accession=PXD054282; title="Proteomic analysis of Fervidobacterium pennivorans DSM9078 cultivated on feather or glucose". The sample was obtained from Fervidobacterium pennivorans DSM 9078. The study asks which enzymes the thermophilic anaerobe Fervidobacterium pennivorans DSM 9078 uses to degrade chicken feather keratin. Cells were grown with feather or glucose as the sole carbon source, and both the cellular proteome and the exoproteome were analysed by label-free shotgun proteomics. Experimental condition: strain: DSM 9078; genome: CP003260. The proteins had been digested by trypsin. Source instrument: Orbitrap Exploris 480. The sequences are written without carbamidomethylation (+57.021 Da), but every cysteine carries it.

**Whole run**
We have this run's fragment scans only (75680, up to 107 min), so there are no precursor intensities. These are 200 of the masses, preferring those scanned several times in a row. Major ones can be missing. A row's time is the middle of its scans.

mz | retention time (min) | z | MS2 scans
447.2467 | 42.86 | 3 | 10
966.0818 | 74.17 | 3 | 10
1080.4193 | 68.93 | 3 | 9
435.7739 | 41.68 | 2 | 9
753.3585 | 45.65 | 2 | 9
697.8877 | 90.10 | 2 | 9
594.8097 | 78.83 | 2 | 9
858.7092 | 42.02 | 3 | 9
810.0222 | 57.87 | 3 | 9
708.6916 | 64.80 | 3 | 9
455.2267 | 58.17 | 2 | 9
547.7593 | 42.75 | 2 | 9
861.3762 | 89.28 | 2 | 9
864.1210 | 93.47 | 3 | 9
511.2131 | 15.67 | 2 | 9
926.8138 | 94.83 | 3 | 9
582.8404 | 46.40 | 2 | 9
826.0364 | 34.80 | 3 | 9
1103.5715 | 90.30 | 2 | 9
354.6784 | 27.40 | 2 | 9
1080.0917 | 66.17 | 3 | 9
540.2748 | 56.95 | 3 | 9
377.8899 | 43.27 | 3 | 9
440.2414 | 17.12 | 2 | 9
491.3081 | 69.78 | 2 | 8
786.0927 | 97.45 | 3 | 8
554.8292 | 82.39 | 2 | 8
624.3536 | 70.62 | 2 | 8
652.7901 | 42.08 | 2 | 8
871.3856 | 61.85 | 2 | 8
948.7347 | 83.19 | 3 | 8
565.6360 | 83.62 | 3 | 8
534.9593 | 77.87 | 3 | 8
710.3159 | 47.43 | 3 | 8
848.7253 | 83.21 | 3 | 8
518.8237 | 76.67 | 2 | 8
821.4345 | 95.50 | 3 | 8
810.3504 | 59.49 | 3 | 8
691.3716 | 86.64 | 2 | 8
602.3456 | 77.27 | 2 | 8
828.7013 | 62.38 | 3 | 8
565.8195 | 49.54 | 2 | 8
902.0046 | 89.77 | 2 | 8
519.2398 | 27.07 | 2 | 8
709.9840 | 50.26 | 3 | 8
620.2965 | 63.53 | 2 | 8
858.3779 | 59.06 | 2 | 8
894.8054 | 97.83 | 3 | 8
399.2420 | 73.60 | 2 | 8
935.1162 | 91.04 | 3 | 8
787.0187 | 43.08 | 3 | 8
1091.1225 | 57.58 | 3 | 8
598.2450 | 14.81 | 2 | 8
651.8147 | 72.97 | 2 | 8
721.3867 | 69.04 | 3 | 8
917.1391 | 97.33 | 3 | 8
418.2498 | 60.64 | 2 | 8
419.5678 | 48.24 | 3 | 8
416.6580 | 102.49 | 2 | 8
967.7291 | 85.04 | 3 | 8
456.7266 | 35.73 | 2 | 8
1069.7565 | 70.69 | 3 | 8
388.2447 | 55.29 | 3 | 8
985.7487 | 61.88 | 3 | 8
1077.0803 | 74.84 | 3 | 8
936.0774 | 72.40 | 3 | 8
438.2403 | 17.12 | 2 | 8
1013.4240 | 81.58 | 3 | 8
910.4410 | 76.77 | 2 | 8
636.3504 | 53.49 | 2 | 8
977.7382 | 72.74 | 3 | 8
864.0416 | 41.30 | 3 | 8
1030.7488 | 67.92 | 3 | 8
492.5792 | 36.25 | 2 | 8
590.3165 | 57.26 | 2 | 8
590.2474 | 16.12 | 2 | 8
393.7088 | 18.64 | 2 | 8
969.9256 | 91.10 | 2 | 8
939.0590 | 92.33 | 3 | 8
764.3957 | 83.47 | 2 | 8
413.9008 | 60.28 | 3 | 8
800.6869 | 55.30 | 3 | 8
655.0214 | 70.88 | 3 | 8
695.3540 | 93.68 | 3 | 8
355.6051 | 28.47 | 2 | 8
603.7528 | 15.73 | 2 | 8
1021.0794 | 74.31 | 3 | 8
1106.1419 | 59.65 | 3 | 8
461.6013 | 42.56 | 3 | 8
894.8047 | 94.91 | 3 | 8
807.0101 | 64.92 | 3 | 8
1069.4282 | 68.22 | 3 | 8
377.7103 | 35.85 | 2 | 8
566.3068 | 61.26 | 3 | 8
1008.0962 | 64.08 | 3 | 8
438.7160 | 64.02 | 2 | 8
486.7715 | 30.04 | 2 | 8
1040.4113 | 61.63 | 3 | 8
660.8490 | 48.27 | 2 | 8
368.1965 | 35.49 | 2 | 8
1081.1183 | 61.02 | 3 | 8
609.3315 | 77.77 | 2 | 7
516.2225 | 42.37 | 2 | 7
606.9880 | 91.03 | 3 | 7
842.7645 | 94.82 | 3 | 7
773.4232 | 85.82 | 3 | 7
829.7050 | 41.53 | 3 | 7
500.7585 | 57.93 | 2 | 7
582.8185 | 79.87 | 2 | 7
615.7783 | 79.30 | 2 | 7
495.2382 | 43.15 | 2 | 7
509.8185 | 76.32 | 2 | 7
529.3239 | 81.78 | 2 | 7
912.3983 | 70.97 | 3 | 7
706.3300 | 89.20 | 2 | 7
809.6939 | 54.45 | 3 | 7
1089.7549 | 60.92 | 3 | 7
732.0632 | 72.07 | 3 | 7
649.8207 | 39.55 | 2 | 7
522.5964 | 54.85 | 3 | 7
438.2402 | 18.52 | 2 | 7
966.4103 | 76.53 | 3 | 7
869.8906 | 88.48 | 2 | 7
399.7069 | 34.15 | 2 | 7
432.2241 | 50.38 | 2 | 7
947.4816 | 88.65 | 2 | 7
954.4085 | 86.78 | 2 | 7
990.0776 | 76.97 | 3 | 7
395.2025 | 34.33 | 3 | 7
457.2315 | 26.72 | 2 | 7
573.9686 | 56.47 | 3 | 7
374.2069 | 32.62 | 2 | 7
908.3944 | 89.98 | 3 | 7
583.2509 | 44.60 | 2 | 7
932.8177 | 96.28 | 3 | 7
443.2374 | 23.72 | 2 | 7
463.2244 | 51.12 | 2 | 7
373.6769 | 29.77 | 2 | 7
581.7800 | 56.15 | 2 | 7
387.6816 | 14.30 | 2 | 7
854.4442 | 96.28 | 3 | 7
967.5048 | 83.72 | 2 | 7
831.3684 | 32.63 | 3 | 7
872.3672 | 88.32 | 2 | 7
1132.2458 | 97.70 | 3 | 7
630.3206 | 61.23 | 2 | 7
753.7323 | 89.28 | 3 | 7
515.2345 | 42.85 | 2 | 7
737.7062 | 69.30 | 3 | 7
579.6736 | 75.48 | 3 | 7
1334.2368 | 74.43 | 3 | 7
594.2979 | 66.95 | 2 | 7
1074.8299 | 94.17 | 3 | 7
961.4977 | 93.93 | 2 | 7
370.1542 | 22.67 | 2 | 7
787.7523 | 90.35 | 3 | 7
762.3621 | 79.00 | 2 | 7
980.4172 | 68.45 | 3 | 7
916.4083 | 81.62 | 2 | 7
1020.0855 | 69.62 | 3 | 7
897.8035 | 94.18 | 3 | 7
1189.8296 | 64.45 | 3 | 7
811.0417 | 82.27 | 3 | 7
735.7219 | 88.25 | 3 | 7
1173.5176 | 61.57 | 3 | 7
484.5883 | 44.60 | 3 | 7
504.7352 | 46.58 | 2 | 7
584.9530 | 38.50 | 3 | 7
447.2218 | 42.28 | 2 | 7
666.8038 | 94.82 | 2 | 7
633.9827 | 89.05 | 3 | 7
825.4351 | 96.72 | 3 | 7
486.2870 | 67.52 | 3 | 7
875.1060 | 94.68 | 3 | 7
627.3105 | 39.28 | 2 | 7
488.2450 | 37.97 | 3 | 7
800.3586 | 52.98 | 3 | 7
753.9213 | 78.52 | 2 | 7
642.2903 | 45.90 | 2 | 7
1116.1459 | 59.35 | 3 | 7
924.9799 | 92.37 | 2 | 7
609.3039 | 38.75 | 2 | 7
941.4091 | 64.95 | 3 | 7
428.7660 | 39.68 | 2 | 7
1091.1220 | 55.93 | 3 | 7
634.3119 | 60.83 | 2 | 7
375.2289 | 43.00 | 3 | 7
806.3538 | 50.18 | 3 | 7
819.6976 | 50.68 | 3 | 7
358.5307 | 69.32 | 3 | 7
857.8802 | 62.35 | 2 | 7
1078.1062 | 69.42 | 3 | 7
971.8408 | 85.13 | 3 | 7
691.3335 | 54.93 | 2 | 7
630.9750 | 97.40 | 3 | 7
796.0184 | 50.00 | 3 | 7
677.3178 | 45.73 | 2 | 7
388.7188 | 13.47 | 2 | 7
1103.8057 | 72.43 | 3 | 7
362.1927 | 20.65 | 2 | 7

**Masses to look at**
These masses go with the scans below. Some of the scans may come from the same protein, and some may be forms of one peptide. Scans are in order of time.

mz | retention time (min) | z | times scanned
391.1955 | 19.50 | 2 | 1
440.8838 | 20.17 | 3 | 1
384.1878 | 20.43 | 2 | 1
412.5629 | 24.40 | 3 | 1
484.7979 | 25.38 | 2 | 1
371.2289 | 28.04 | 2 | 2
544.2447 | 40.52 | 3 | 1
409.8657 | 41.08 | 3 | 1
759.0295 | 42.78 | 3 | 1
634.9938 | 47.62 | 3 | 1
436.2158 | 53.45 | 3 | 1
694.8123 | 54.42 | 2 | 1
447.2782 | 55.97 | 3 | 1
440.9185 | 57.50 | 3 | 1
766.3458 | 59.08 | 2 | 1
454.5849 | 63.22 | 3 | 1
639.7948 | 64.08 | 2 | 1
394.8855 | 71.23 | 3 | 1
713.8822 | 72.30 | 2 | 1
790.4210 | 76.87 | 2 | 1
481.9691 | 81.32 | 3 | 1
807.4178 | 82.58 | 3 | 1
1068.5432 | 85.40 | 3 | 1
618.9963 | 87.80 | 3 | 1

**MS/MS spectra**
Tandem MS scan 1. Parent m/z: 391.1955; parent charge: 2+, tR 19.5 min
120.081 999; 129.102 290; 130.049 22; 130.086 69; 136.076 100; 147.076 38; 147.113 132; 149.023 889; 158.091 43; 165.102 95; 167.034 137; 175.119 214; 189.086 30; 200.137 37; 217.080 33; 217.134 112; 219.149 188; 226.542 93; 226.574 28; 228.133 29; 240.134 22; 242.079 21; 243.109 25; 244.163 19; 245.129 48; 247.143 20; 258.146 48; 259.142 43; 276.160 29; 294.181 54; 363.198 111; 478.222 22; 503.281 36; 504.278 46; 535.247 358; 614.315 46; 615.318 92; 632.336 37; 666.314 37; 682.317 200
What each peak is: y_1 (175.119), y_3 (363.198), y_4 (478.222), y_5 (535.247), y_6 (682.317), b_2 (247.143), y_1-NH3 (158.091), y_2-NH3 (259.142), a_2 (219.149), internal ST (189.086), imm. F (120.081)
Assignment: VFGDSTR 0.98

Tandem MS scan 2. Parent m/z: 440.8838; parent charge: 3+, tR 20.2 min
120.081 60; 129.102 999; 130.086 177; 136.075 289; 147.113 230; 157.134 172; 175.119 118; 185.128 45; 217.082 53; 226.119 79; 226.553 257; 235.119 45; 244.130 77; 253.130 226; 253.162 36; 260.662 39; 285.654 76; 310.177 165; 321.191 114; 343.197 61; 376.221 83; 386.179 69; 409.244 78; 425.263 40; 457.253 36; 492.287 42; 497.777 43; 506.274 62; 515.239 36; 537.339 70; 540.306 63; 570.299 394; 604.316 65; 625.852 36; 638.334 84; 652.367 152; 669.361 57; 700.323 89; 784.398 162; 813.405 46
What each peak is: y_1 (175.119), y_3 (425.263), y_5 (700.323), y_6 (813.405), y_8++ (515.239), imm. Y (136.075)
Assignment: YKSEICDHIR 0.90

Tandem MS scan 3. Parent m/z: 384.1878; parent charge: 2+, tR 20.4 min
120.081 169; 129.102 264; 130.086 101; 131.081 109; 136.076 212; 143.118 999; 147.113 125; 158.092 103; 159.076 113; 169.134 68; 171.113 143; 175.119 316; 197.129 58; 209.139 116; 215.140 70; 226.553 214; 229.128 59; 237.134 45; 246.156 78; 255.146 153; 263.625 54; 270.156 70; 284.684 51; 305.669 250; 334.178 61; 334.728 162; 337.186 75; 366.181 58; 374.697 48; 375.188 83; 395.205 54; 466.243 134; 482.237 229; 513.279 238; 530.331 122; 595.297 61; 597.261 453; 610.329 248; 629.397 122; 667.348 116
What each peak is: y_1 (175.119), y_3 (395.205), y_4 (482.237), y_5 (597.261), b_2 (171.113), y_1-NH3 (158.092), a_2 (143.118), precursor-H2O++ (375.188), imm. Y (136.076)
Assignment: GIDSYGR 0.95

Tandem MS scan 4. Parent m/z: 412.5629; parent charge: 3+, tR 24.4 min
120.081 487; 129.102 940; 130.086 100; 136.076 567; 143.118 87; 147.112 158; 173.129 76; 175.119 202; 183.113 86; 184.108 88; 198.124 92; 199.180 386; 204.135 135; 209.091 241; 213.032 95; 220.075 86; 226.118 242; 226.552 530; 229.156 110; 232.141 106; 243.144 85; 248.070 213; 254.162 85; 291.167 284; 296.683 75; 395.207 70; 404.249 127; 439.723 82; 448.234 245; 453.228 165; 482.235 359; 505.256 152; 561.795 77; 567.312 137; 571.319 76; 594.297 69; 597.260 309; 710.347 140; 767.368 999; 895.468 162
Relative to scan 3, the neutral mass is about 468.31 Da heavier. Shared peaks include scan 3's y_1, y_3, y_4 and y_5.
What each peak is: y_1 (175.119), y_2 (232.141), y_3 (395.207), y_4 (482.235), y_5 (597.260), y_6 (710.347), y_7 (767.368), y_8 (895.468), y_8++ (448.234), y_9++ (505.256), y_10++ (561.795), y_8-NH3++ (439.723), a_2 (199.180), internal NK (243.144), imm. Y (136.076)
Assignment: IINKGIDSYGR 0.99

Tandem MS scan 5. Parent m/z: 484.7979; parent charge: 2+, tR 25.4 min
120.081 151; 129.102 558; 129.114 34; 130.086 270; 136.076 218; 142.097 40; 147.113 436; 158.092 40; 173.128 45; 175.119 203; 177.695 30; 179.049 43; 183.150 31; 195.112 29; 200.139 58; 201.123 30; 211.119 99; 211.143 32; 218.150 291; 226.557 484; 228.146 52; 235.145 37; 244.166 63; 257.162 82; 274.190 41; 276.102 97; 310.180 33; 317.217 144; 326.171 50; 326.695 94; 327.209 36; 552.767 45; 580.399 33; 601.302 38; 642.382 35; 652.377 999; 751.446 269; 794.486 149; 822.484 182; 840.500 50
What each peak is: y_1 (147.113), y_2 (218.150), y_3 (317.217), y_6 (642.382), b_2 (228.146), b_6 (652.377), b_6++ (326.695), b_7 (751.446), b_8 (822.484), y_1-H2O (129.102), y_1-NH3 (130.086), y_2-H2O (200.139), y_2-NH3 (201.123), b_2-NH3 (211.119), a_8 (794.486), internal PL-CO (183.150), internal PL (211.143), internal PLD (326.171), imm. R (129.114)
Assignment: ARVPLDVAK 0.99

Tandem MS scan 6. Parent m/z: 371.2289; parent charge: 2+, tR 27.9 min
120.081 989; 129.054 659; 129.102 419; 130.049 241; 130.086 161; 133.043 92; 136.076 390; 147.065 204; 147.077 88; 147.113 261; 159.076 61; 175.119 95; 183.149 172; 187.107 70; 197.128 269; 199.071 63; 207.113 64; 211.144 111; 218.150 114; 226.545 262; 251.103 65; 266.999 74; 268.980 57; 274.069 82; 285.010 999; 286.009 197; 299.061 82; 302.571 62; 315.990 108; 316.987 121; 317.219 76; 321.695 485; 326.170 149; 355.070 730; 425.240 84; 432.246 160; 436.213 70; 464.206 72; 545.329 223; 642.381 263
Against scan 5, this peptide measures about 227.14 Da lighter. Shared peaks include scan 5's y_1, y_2, y_3 and y_6. Shifted by that mass: scan 5's b_6 to 425.240 (b_4 here).
What each peak is: y_1 (147.113), y_2 (218.150), y_3 (317.219), y_4 (432.246), y_5 (545.329), y_6 (642.381), y_6++ (321.695), b_2 (197.128), b_4 (425.240), y_1-H2O (129.102), y_1-NH3 (130.086), internal PLD (326.170)
Assignment: VPLDVAK 0.99

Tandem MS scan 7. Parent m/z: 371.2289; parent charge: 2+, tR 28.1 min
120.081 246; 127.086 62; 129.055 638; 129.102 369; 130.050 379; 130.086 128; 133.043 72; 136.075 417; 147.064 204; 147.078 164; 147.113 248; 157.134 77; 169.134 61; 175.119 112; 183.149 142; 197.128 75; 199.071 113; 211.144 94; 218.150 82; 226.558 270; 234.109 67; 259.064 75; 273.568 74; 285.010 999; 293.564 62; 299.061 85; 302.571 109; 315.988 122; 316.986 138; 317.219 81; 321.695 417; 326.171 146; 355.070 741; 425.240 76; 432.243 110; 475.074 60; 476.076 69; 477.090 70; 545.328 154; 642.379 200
The same precursor as scan 6 and at about the same time. Shared peaks include that scan's b_4, y_1, y_2, y_3, y_4, y_5, y_6 and y_6++.
What each peak is: y_1 (147.113), y_2 (218.150), y_3 (317.219), y_4 (432.243), y_5 (545.328), y_6 (642.379), y_6++ (321.695), b_2 (197.128), b_4 (425.240), y_1-H2O (129.102), y_1-NH3 (130.086), a_2 (169.134), internal PLD (326.171)
Assignment: VPLDVAK 0.99

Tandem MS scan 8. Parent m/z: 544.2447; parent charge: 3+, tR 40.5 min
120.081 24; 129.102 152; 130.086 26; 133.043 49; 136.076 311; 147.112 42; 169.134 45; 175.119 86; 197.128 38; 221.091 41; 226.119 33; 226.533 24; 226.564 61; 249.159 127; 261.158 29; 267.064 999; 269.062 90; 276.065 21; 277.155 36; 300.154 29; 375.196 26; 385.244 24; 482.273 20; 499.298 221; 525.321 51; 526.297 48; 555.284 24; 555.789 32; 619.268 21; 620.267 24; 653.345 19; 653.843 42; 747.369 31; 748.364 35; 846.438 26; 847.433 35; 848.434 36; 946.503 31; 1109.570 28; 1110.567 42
What each peak is: y_1 (147.112), y_2 (261.158), b_2 (276.065), y_1-H2O (129.102), y_1-NH3 (130.086), y_8-H2O++ (482.273), a_1 (133.043)
Assignment: CDCDVIHEEIVNK 0.90

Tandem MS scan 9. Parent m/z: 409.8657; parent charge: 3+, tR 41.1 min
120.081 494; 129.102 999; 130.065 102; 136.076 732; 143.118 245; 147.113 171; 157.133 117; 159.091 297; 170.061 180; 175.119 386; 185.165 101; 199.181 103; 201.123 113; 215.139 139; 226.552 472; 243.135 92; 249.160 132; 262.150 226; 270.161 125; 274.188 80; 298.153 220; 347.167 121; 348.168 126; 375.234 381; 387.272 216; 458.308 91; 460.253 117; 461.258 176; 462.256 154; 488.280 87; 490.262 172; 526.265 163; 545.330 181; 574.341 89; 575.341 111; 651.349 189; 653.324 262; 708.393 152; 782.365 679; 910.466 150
What each peak is: y_1 (175.119), y_2 (262.150), y_3 (375.234), y_4 (490.262), y_5 (653.324), y_6 (782.365), y_7 (910.466), imm. Y (136.076), imm. W (159.091)
Assignment: MWKEYDLSR 0.99

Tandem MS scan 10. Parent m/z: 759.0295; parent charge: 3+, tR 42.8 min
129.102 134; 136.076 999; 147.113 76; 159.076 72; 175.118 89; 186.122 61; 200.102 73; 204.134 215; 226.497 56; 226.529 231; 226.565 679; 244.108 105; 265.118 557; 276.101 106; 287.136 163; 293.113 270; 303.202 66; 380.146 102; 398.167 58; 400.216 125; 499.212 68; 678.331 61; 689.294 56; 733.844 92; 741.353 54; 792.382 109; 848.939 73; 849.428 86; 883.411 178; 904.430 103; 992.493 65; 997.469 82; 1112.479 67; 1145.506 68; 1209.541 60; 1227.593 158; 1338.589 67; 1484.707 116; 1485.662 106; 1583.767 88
What each peak is: y_1 (147.113), y_2 (204.134), y_3 (303.202), y_11 (1227.593), y_12++ (678.331), y_13 (1484.707), y_14 (1583.767), y_14++ (792.382), y_15++ (848.939), b_2 (293.113), b_3 (380.146), y_1-H2O (129.102), y_2-H2O (186.122), y_13-H2O++ (733.844), y_16-NH3++ (904.430), a_2 (265.118), internal SA (159.076), internal AQ (200.102), internal SAQ (287.136), imm. Y (136.076)
Assignment: YESAQIVEQSTQDKDSYVGK 0.99

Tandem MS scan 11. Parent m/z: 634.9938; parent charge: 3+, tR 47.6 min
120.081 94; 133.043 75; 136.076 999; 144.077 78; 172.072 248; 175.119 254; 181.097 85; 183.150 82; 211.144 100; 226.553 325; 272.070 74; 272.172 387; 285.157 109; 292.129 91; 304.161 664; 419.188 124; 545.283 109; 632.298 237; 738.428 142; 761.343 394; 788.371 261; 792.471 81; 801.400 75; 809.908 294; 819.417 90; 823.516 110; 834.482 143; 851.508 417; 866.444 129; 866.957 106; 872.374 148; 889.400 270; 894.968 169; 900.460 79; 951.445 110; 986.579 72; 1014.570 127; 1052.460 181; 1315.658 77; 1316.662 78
What each peak is: y_1 (175.119), y_2 (304.161), y_3 (419.188), y_5 (632.298), y_6 (761.343), y_7 (889.400), y_8 (1052.460), y_13++ (809.908), y_14++ (866.444), y_15++ (894.968), b_2 (172.072), b_3 (285.157), b_7 (738.428), b_8 (851.508), b_9 (1014.570), y_7-NH3 (872.374), y_13-NH3++ (801.400), b_8-NH3 (834.482), a_2 (144.077), a_8 (823.516), a_9 (986.579), internal PL-CO (183.150), internal PL (211.144), internal YQ (292.129), imm. Y (136.076)
Assignment: NGLSRPLLYQENVDER 0.99

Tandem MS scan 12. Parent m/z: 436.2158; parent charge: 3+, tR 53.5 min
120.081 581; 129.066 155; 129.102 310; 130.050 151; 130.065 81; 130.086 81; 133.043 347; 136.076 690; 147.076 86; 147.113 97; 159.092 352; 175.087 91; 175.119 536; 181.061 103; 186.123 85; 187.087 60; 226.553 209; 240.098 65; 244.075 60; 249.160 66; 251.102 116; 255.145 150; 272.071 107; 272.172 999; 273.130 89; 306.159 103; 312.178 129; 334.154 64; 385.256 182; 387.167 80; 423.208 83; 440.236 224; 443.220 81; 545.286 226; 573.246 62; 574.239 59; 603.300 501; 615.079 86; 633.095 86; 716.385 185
What each peak is: y_1 (175.119), y_2 (312.178), y_3 (440.236), y_4 (603.300), y_5 (716.385), y_3-NH3 (423.208), y_6-NH3++ (443.220), b_2-H2O (240.098), b_3-H2O (387.167), b_4-H2O (573.246), internal FW-CO (306.159), internal FW (334.154), imm. F (120.081), imm. Y (136.076), imm. W (159.092)
Assignment: QEFWIYQHR 0.99

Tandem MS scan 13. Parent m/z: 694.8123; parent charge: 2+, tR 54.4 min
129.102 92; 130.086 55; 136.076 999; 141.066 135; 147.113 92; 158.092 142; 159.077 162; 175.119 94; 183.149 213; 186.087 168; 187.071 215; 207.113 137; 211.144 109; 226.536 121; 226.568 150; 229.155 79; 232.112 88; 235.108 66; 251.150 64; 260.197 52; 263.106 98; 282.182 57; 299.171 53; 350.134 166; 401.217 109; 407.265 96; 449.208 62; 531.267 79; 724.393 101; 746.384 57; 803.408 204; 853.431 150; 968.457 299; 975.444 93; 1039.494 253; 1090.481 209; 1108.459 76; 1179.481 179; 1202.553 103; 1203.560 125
What each peak is: y_1 (147.113), y_2 (260.197), y_3 (407.265), y_6 (724.393), y_7 (853.431), y_8 (968.457), y_9 (1039.494), y_10 (1202.553), b_2 (187.071), b_3 (350.134), y_1-H2O (129.102), y_1-NH3 (130.086), a_2 (159.077), internal YA-CO (207.113), internal YA (235.108), imm. Y (136.076), y_10 isotope (1203.560)
Assignment: GEYADESTEFLK 0.99

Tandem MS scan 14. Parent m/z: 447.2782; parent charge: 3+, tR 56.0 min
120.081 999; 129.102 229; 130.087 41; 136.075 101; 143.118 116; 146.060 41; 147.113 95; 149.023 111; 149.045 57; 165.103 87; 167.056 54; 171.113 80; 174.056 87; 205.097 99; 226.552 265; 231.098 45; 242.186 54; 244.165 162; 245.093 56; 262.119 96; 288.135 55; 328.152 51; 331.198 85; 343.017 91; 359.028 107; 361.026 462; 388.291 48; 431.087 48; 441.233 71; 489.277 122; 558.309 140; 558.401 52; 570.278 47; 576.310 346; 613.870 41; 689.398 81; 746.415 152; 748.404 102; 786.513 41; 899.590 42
What each peak is: y_1 (147.113), y_3 (388.291), y_5 (558.401), y_7 (786.513), y_8 (899.590), y_11++ (613.870), b_4 (441.233), y_1-H2O (129.102), y_1-NH3 (130.087)
Assignment: IPTEIEVGIIKK 0.90

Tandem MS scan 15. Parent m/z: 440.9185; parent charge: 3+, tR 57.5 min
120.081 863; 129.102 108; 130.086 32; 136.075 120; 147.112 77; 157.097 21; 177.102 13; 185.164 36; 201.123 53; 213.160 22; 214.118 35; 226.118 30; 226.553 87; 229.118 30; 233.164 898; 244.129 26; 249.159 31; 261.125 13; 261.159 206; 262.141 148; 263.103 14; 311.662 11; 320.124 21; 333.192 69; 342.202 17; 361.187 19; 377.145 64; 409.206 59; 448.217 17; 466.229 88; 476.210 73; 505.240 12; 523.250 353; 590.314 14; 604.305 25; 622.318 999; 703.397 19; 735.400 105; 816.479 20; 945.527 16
What each peak is: y_1 (147.112), y_5 (590.314), y_6 (703.397), y_7 (816.479), y_8 (945.527), y_1-H2O (129.102), y_1-NH3 (130.086), a_2 (249.159), imm. Y (136.075)
Assignment: YLVELIEKGEK 0.90
Probable second peptide in the scan: FIVGGFDK, charge 2, m/z 441.74; its peaks: b_2 (261.159), y_2 (262.141), y_3 (409.206), y_4 (466.229), y_5 (523.250), y_6 (622.318), y_7 (735.400)

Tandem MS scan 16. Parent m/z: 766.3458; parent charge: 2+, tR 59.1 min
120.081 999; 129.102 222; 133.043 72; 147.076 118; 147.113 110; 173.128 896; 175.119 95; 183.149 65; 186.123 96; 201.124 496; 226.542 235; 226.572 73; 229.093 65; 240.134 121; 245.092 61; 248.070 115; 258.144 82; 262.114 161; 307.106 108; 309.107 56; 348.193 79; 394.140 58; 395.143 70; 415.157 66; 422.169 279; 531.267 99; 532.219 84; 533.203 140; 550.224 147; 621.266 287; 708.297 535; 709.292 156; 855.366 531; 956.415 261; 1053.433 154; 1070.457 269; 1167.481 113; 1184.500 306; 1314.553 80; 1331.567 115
What each peak is: y_1 (147.113), y_3 (422.169), y_4 (550.224), y_5 (621.266), y_6 (708.297), y_7 (855.366), y_8 (956.415), y_9 (1070.457), y_10 (1184.500), y_11 (1331.567), b_2 (201.124), b_3 (348.193), y_1-H2O (129.102), y_4-H2O (532.219), y_4-NH3 (533.203), y_9-NH3 (1053.433), y_10-NH3 (1167.481), y_11-NH3 (1314.553), a_2 (173.128), internal NN (229.093), imm. F (120.081), imm. C(cam) (133.043)
Assignment: SLFNNTFSAQCDK 0.99

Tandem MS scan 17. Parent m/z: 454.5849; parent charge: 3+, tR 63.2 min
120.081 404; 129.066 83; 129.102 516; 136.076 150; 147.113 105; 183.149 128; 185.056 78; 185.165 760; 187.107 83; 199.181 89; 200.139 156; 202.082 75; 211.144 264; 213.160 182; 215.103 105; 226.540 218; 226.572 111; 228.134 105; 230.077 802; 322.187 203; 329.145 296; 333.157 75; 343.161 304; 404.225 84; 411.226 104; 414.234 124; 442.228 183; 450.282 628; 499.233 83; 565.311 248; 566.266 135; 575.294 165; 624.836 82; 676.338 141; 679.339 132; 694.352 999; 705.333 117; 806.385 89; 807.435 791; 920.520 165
What each peak is: y_1 (147.113), y_3 (450.282), y_4 (565.311), y_5 (694.352), y_6 (807.435), y_6++ (404.225), y_7 (920.520), y_9++ (575.294), y_10++ (624.836), b_2 (213.160), b_4 (442.228), y_1-H2O (129.102), y_5-H2O (676.338), a_2 (185.165), a_4 (414.234), internal VD-CO (187.107), internal NL-CO (200.139), internal DN-CO (202.082), internal VD (215.103), internal NL (228.134), internal DN (230.077), internal VDN (329.145), internal DNL (343.161), imm. F (120.081)
Assignment: IVDNLIEDFRK 0.99

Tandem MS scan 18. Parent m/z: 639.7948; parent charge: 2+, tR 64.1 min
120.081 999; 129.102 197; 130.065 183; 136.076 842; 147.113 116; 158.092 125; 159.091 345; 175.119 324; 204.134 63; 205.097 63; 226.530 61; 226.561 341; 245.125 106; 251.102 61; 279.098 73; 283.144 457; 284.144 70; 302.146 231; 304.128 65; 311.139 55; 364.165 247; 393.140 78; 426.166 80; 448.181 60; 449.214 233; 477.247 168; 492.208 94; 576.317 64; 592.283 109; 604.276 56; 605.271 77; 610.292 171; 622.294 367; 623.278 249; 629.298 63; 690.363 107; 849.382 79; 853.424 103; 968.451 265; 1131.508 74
What each peak is: y_1 (147.113), y_2 (204.134), y_3 (364.165), y_4 (477.247), y_5 (576.317), y_6 (690.363), y_7 (853.424), y_8 (968.451), y_9 (1131.508), b_2 (311.139), b_3 (426.166), y_1-H2O (129.102), a_2 (283.144), internal YD-CO (251.102), internal YD (279.098), internal DYN (393.140), internal DYNV (492.208), imm. F (120.081), imm. Y (136.076)
Assignment: FYDYNVLCGK 0.99

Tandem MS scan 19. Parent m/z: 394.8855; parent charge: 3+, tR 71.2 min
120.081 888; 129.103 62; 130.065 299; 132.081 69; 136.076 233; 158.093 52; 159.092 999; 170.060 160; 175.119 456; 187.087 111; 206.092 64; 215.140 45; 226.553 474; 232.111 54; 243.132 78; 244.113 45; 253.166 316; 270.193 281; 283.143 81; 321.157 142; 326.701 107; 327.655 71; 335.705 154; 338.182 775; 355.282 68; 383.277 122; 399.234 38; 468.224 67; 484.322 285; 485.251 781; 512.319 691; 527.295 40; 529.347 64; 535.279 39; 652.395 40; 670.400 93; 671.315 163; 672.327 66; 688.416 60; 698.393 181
What each peak is: y_1 (175.119), y_2 (338.182), y_3 (485.251), y_3++ (243.132), y_7++ (535.279), b_2 (270.193), b_3 (383.277), b_4 (512.319), b_5 (698.393), y_1-NH3 (158.093), y_2-NH3 (321.157), y_3-NH3 (468.224), y_4-NH3++ (327.655), b_2-NH3 (253.166), a_3 (355.282), a_4 (484.322), a_5 (670.400), internal RLE (399.234), imm. F (120.081), imm. Y (136.076), imm. W (159.092)
Assignment: LRLEWFYR 0.99

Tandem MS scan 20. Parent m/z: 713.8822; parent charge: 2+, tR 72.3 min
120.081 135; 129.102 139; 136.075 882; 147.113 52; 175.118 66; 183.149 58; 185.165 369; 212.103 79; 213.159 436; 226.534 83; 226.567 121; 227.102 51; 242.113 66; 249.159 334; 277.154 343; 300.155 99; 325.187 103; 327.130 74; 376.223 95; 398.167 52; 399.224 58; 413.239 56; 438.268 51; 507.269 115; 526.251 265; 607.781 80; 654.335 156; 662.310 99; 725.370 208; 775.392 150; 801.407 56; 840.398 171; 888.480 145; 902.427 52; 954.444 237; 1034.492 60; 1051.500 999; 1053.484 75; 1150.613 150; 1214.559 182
What each peak is: y_1 (147.113), y_6 (662.310), y_7 (775.392), y_8 (888.480), y_10 (1150.613), b_2 (277.154), b_3 (376.223), y_1-H2O (129.102), a_2 (249.159), imm. Y (136.075)
Assignment: YLVYLLNNTGEK 0.99
Probable second peptide in the scan: VLYPNDAFFQGR, charge 2, m/z 713.86; its peaks: y_1 (175.118), b_2 (213.159), y_4 (507.269), y_5 (654.335), y_6 (725.370), y_7 (840.398), y_8 (954.444), y_9 (1051.500), y_10 (1214.559)

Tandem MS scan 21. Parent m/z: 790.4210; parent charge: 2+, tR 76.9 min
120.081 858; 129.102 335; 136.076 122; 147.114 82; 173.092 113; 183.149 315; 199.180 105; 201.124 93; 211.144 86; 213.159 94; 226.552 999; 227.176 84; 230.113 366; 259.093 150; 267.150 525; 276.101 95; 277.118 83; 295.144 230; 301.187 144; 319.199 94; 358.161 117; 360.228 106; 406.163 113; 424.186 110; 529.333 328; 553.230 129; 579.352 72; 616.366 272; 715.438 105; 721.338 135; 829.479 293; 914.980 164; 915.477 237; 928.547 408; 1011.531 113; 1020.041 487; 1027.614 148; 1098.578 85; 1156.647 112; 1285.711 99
What each peak is: y_1 (147.114), y_5 (529.333), y_6 (616.366), y_7 (715.438), y_8 (829.479), y_9 (928.547), y_10 (1027.614), y_11 (1156.647), y_12 (1285.711), b_2 (295.144), b_3 (424.186), b_4 (553.230), y_1-H2O (129.102), a_2 (267.150), internal EE (259.093), internal FE (277.118), internal EEV (358.161), internal FEE (406.163), imm. F (120.081)
Assignment: FFEEVVNVSPSVVK 0.99

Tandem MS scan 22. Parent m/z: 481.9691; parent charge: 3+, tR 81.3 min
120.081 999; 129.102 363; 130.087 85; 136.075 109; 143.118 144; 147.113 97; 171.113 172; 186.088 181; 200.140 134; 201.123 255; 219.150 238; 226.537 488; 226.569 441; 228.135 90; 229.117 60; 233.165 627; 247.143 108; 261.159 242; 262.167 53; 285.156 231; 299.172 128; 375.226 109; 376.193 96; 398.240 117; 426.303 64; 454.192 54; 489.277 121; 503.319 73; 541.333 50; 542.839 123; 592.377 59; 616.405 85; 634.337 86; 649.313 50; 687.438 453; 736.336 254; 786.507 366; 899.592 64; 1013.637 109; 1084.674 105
What each peak is: y_1 (147.113), y_3 (375.226), y_4 (503.319), y_5 (616.405), y_6 (687.438), y_7 (786.507), y_8 (899.592), y_9 (1013.637), y_10 (1084.674), y_10++ (542.839), y_11++ (592.377), b_2 (261.159), y_1-H2O (129.102), y_1-NH3 (130.087), a_2 (233.165), internal VA-CO (143.118), internal VA (171.113), internal AN (186.088), internal NL-CO (200.140), internal LD-CO (201.123), internal FV-CO (219.150), internal NL (228.135), internal LD (229.117), internal FV (247.143), internal VAN (285.156), internal ANL (299.172), internal VANL (398.240), imm. F (120.081)
Assignment: LFVANLVALKLDK 0.99

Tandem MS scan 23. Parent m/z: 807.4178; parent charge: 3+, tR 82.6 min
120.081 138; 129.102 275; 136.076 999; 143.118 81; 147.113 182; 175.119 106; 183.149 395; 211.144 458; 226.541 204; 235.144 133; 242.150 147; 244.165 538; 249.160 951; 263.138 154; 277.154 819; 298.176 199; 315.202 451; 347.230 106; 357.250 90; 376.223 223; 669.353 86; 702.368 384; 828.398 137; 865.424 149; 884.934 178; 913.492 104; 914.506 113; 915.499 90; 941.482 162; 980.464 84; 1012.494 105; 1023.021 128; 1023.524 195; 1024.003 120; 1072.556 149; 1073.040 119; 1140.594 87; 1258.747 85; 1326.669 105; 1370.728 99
Against scan 20, the neutral mass is about 993.48 Da heavier. Recurring here: that scan's b_2, b_3 and y_1.
What each peak is: y_1 (147.113), y_3 (347.230), y_6 (702.368), y_7 (865.424), y_8 (1012.494), y_9 (1140.594), y_11 (1326.669), y_14++ (828.398), y_15++ (884.934), y_16++ (941.482), y_17++ (1023.021), y_18++ (1072.556), b_2 (277.154), b_3 (376.223), y_1-H2O (129.102), a_2 (249.160), internal VY-CO (235.144), internal VY (263.138), imm. F (120.081), imm. Y (136.076), y_17++ isotope (1023.524)
Assignment: YLVYLLNNTGEKFYPEESLK 0.99

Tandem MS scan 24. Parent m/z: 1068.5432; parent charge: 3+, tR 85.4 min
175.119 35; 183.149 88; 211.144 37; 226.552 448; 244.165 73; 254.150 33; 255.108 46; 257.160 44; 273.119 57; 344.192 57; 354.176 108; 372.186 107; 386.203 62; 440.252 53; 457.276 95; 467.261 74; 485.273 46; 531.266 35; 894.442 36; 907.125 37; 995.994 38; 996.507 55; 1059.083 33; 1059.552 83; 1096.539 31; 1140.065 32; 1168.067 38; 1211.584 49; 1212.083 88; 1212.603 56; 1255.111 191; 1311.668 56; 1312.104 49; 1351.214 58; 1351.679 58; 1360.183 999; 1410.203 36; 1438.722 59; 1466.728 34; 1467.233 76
What each peak is: -
Assignment: no confident match

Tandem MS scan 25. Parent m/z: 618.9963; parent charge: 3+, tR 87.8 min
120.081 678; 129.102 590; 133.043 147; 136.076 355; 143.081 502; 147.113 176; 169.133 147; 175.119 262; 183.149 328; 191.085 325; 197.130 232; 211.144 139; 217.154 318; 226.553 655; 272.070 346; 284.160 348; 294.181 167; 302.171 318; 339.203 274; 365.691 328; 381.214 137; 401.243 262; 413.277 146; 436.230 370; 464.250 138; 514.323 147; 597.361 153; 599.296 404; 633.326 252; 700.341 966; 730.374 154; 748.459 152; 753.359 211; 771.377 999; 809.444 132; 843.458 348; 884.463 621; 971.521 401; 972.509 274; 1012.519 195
What each peak is: y_1 (175.119), y_3 (436.230), y_4 (599.296), y_5 (700.341), y_6 (771.377), y_7 (884.463), y_8 (1012.519), b_5 (633.326), b_6 (730.374), b_6++ (365.691), b_7 (843.458), b_8 (971.521), y_6-H2O (753.359), b_3-H2O (339.203), internal PL-CO (183.149), internal PL (211.144), imm. F (120.081), imm. Y (136.076)
Assignment: LKDFEPLQIATYFNR 0.99

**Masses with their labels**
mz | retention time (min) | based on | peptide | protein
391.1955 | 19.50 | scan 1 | VFGDSTR | Transcriptional regulator (H9UBA3)
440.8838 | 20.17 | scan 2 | YKSEICDHIR | Uncharacterized protein (A0A172T1K4)
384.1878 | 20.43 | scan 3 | GIDSYGR | Micrococcal nuclease-like nuclease (H9UEV2)
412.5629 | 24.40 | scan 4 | IINKGIDSYGR | Micrococcal nuclease-like nuclease (H9UEV2)
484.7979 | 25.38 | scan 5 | ARVPLDVAK | Teichoic acid biosynthesis protein (H9UF04)
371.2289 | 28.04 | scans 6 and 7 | VPLDVAK | Teichoic acid biosynthesis protein (H9UF04)
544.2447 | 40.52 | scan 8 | CDCDVIHEEIVNK | Transcriptional regulator (H9UBA3)
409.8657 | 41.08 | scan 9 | MWKEYDLSR | Uncharacterized protein (A0A172T1K4)
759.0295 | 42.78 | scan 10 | YESAQIVEQSTQDKDSYVGK | Micrococcal nuclease-like nuclease (H9UEV2)
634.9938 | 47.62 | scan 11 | NGLSRPLLYQENVDER | Micrococcal nuclease-like nuclease (H9UEV2)
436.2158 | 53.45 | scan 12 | QEFWIYQHR | Teichoic acid biosynthesis protein (H9UF04)
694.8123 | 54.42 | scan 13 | GEYADESTEFLK | Micrococcal nuclease-like nuclease (H9UEV2)
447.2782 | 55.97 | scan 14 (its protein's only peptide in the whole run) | IPTEIEVGIIKK | Flagellar motor switch protein FliM (H9U9K7) (rests on one peptide)
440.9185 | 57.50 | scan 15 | YLVELIEKGEK | Teichoic acid biosynthesis protein (H9UF04)
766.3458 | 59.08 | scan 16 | SLFNNTFSAQCDK | Uncharacterized protein (A0A172T1K4)
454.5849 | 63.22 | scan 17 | IVDNLIEDFRK | Uncharacterized protein (A0A172T1K4)
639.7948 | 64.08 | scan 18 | FYDYNVLCGK | Teichoic acid biosynthesis protein (H9UF04)
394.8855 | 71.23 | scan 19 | LRLEWFYR | Teichoic acid biosynthesis protein (H9UF04)
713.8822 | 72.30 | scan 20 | YLVYLLNNTGEK | Micrococcal nuclease-like nuclease (H9UEV2)
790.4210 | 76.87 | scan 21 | FFEEVVNVSPSVVK | Uncharacterized protein (A0A172T1K4)
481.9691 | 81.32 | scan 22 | LFVANLVALKLDK | Biotin transporter (H9UBV6)
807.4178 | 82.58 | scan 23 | YLVYLLNNTGEKFYPEESLK | Micrococcal nuclease-like nuclease (H9UEV2)
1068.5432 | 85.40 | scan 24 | no label | -
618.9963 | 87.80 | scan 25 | LKDFEPLQIATYFNR | Uncharacterized protein (A0A172T1K4)

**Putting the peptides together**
- Scans 1 and 8: 2 peptides of Transcriptional regulator (Ferpe_0669, H9UBA3). These scans cover residues 11-23 and 43-49 of its 124 residues.
- Scans 2, 9, 16, 17, 21 and 25: 6 peptides of Uncharacterized protein (ENU12_03905, A0A172T1K4). These scans cover residues 1-9, 16-28, 76-101, 200-213 and 219-228 of its 231 residues.
- Scans 3, 4, 10, 11, 13, 20 and 23: 7 peptides of Micrococcal nuclease-like nuclease (Ferpe_1997, H9UEV2). These scans cover residues 290-301, 313-359 and 382-401 of its 484 residues.
- Scans 5, 6, 7, 12, 15, 18 and 19: 6 peptides of Teichoic acid biosynthesis protein (Ferpe_2051, H9UF04). These scans cover residues 6-15, 22-32, 162-170, 201-208 and 217-225 of its 243 residues.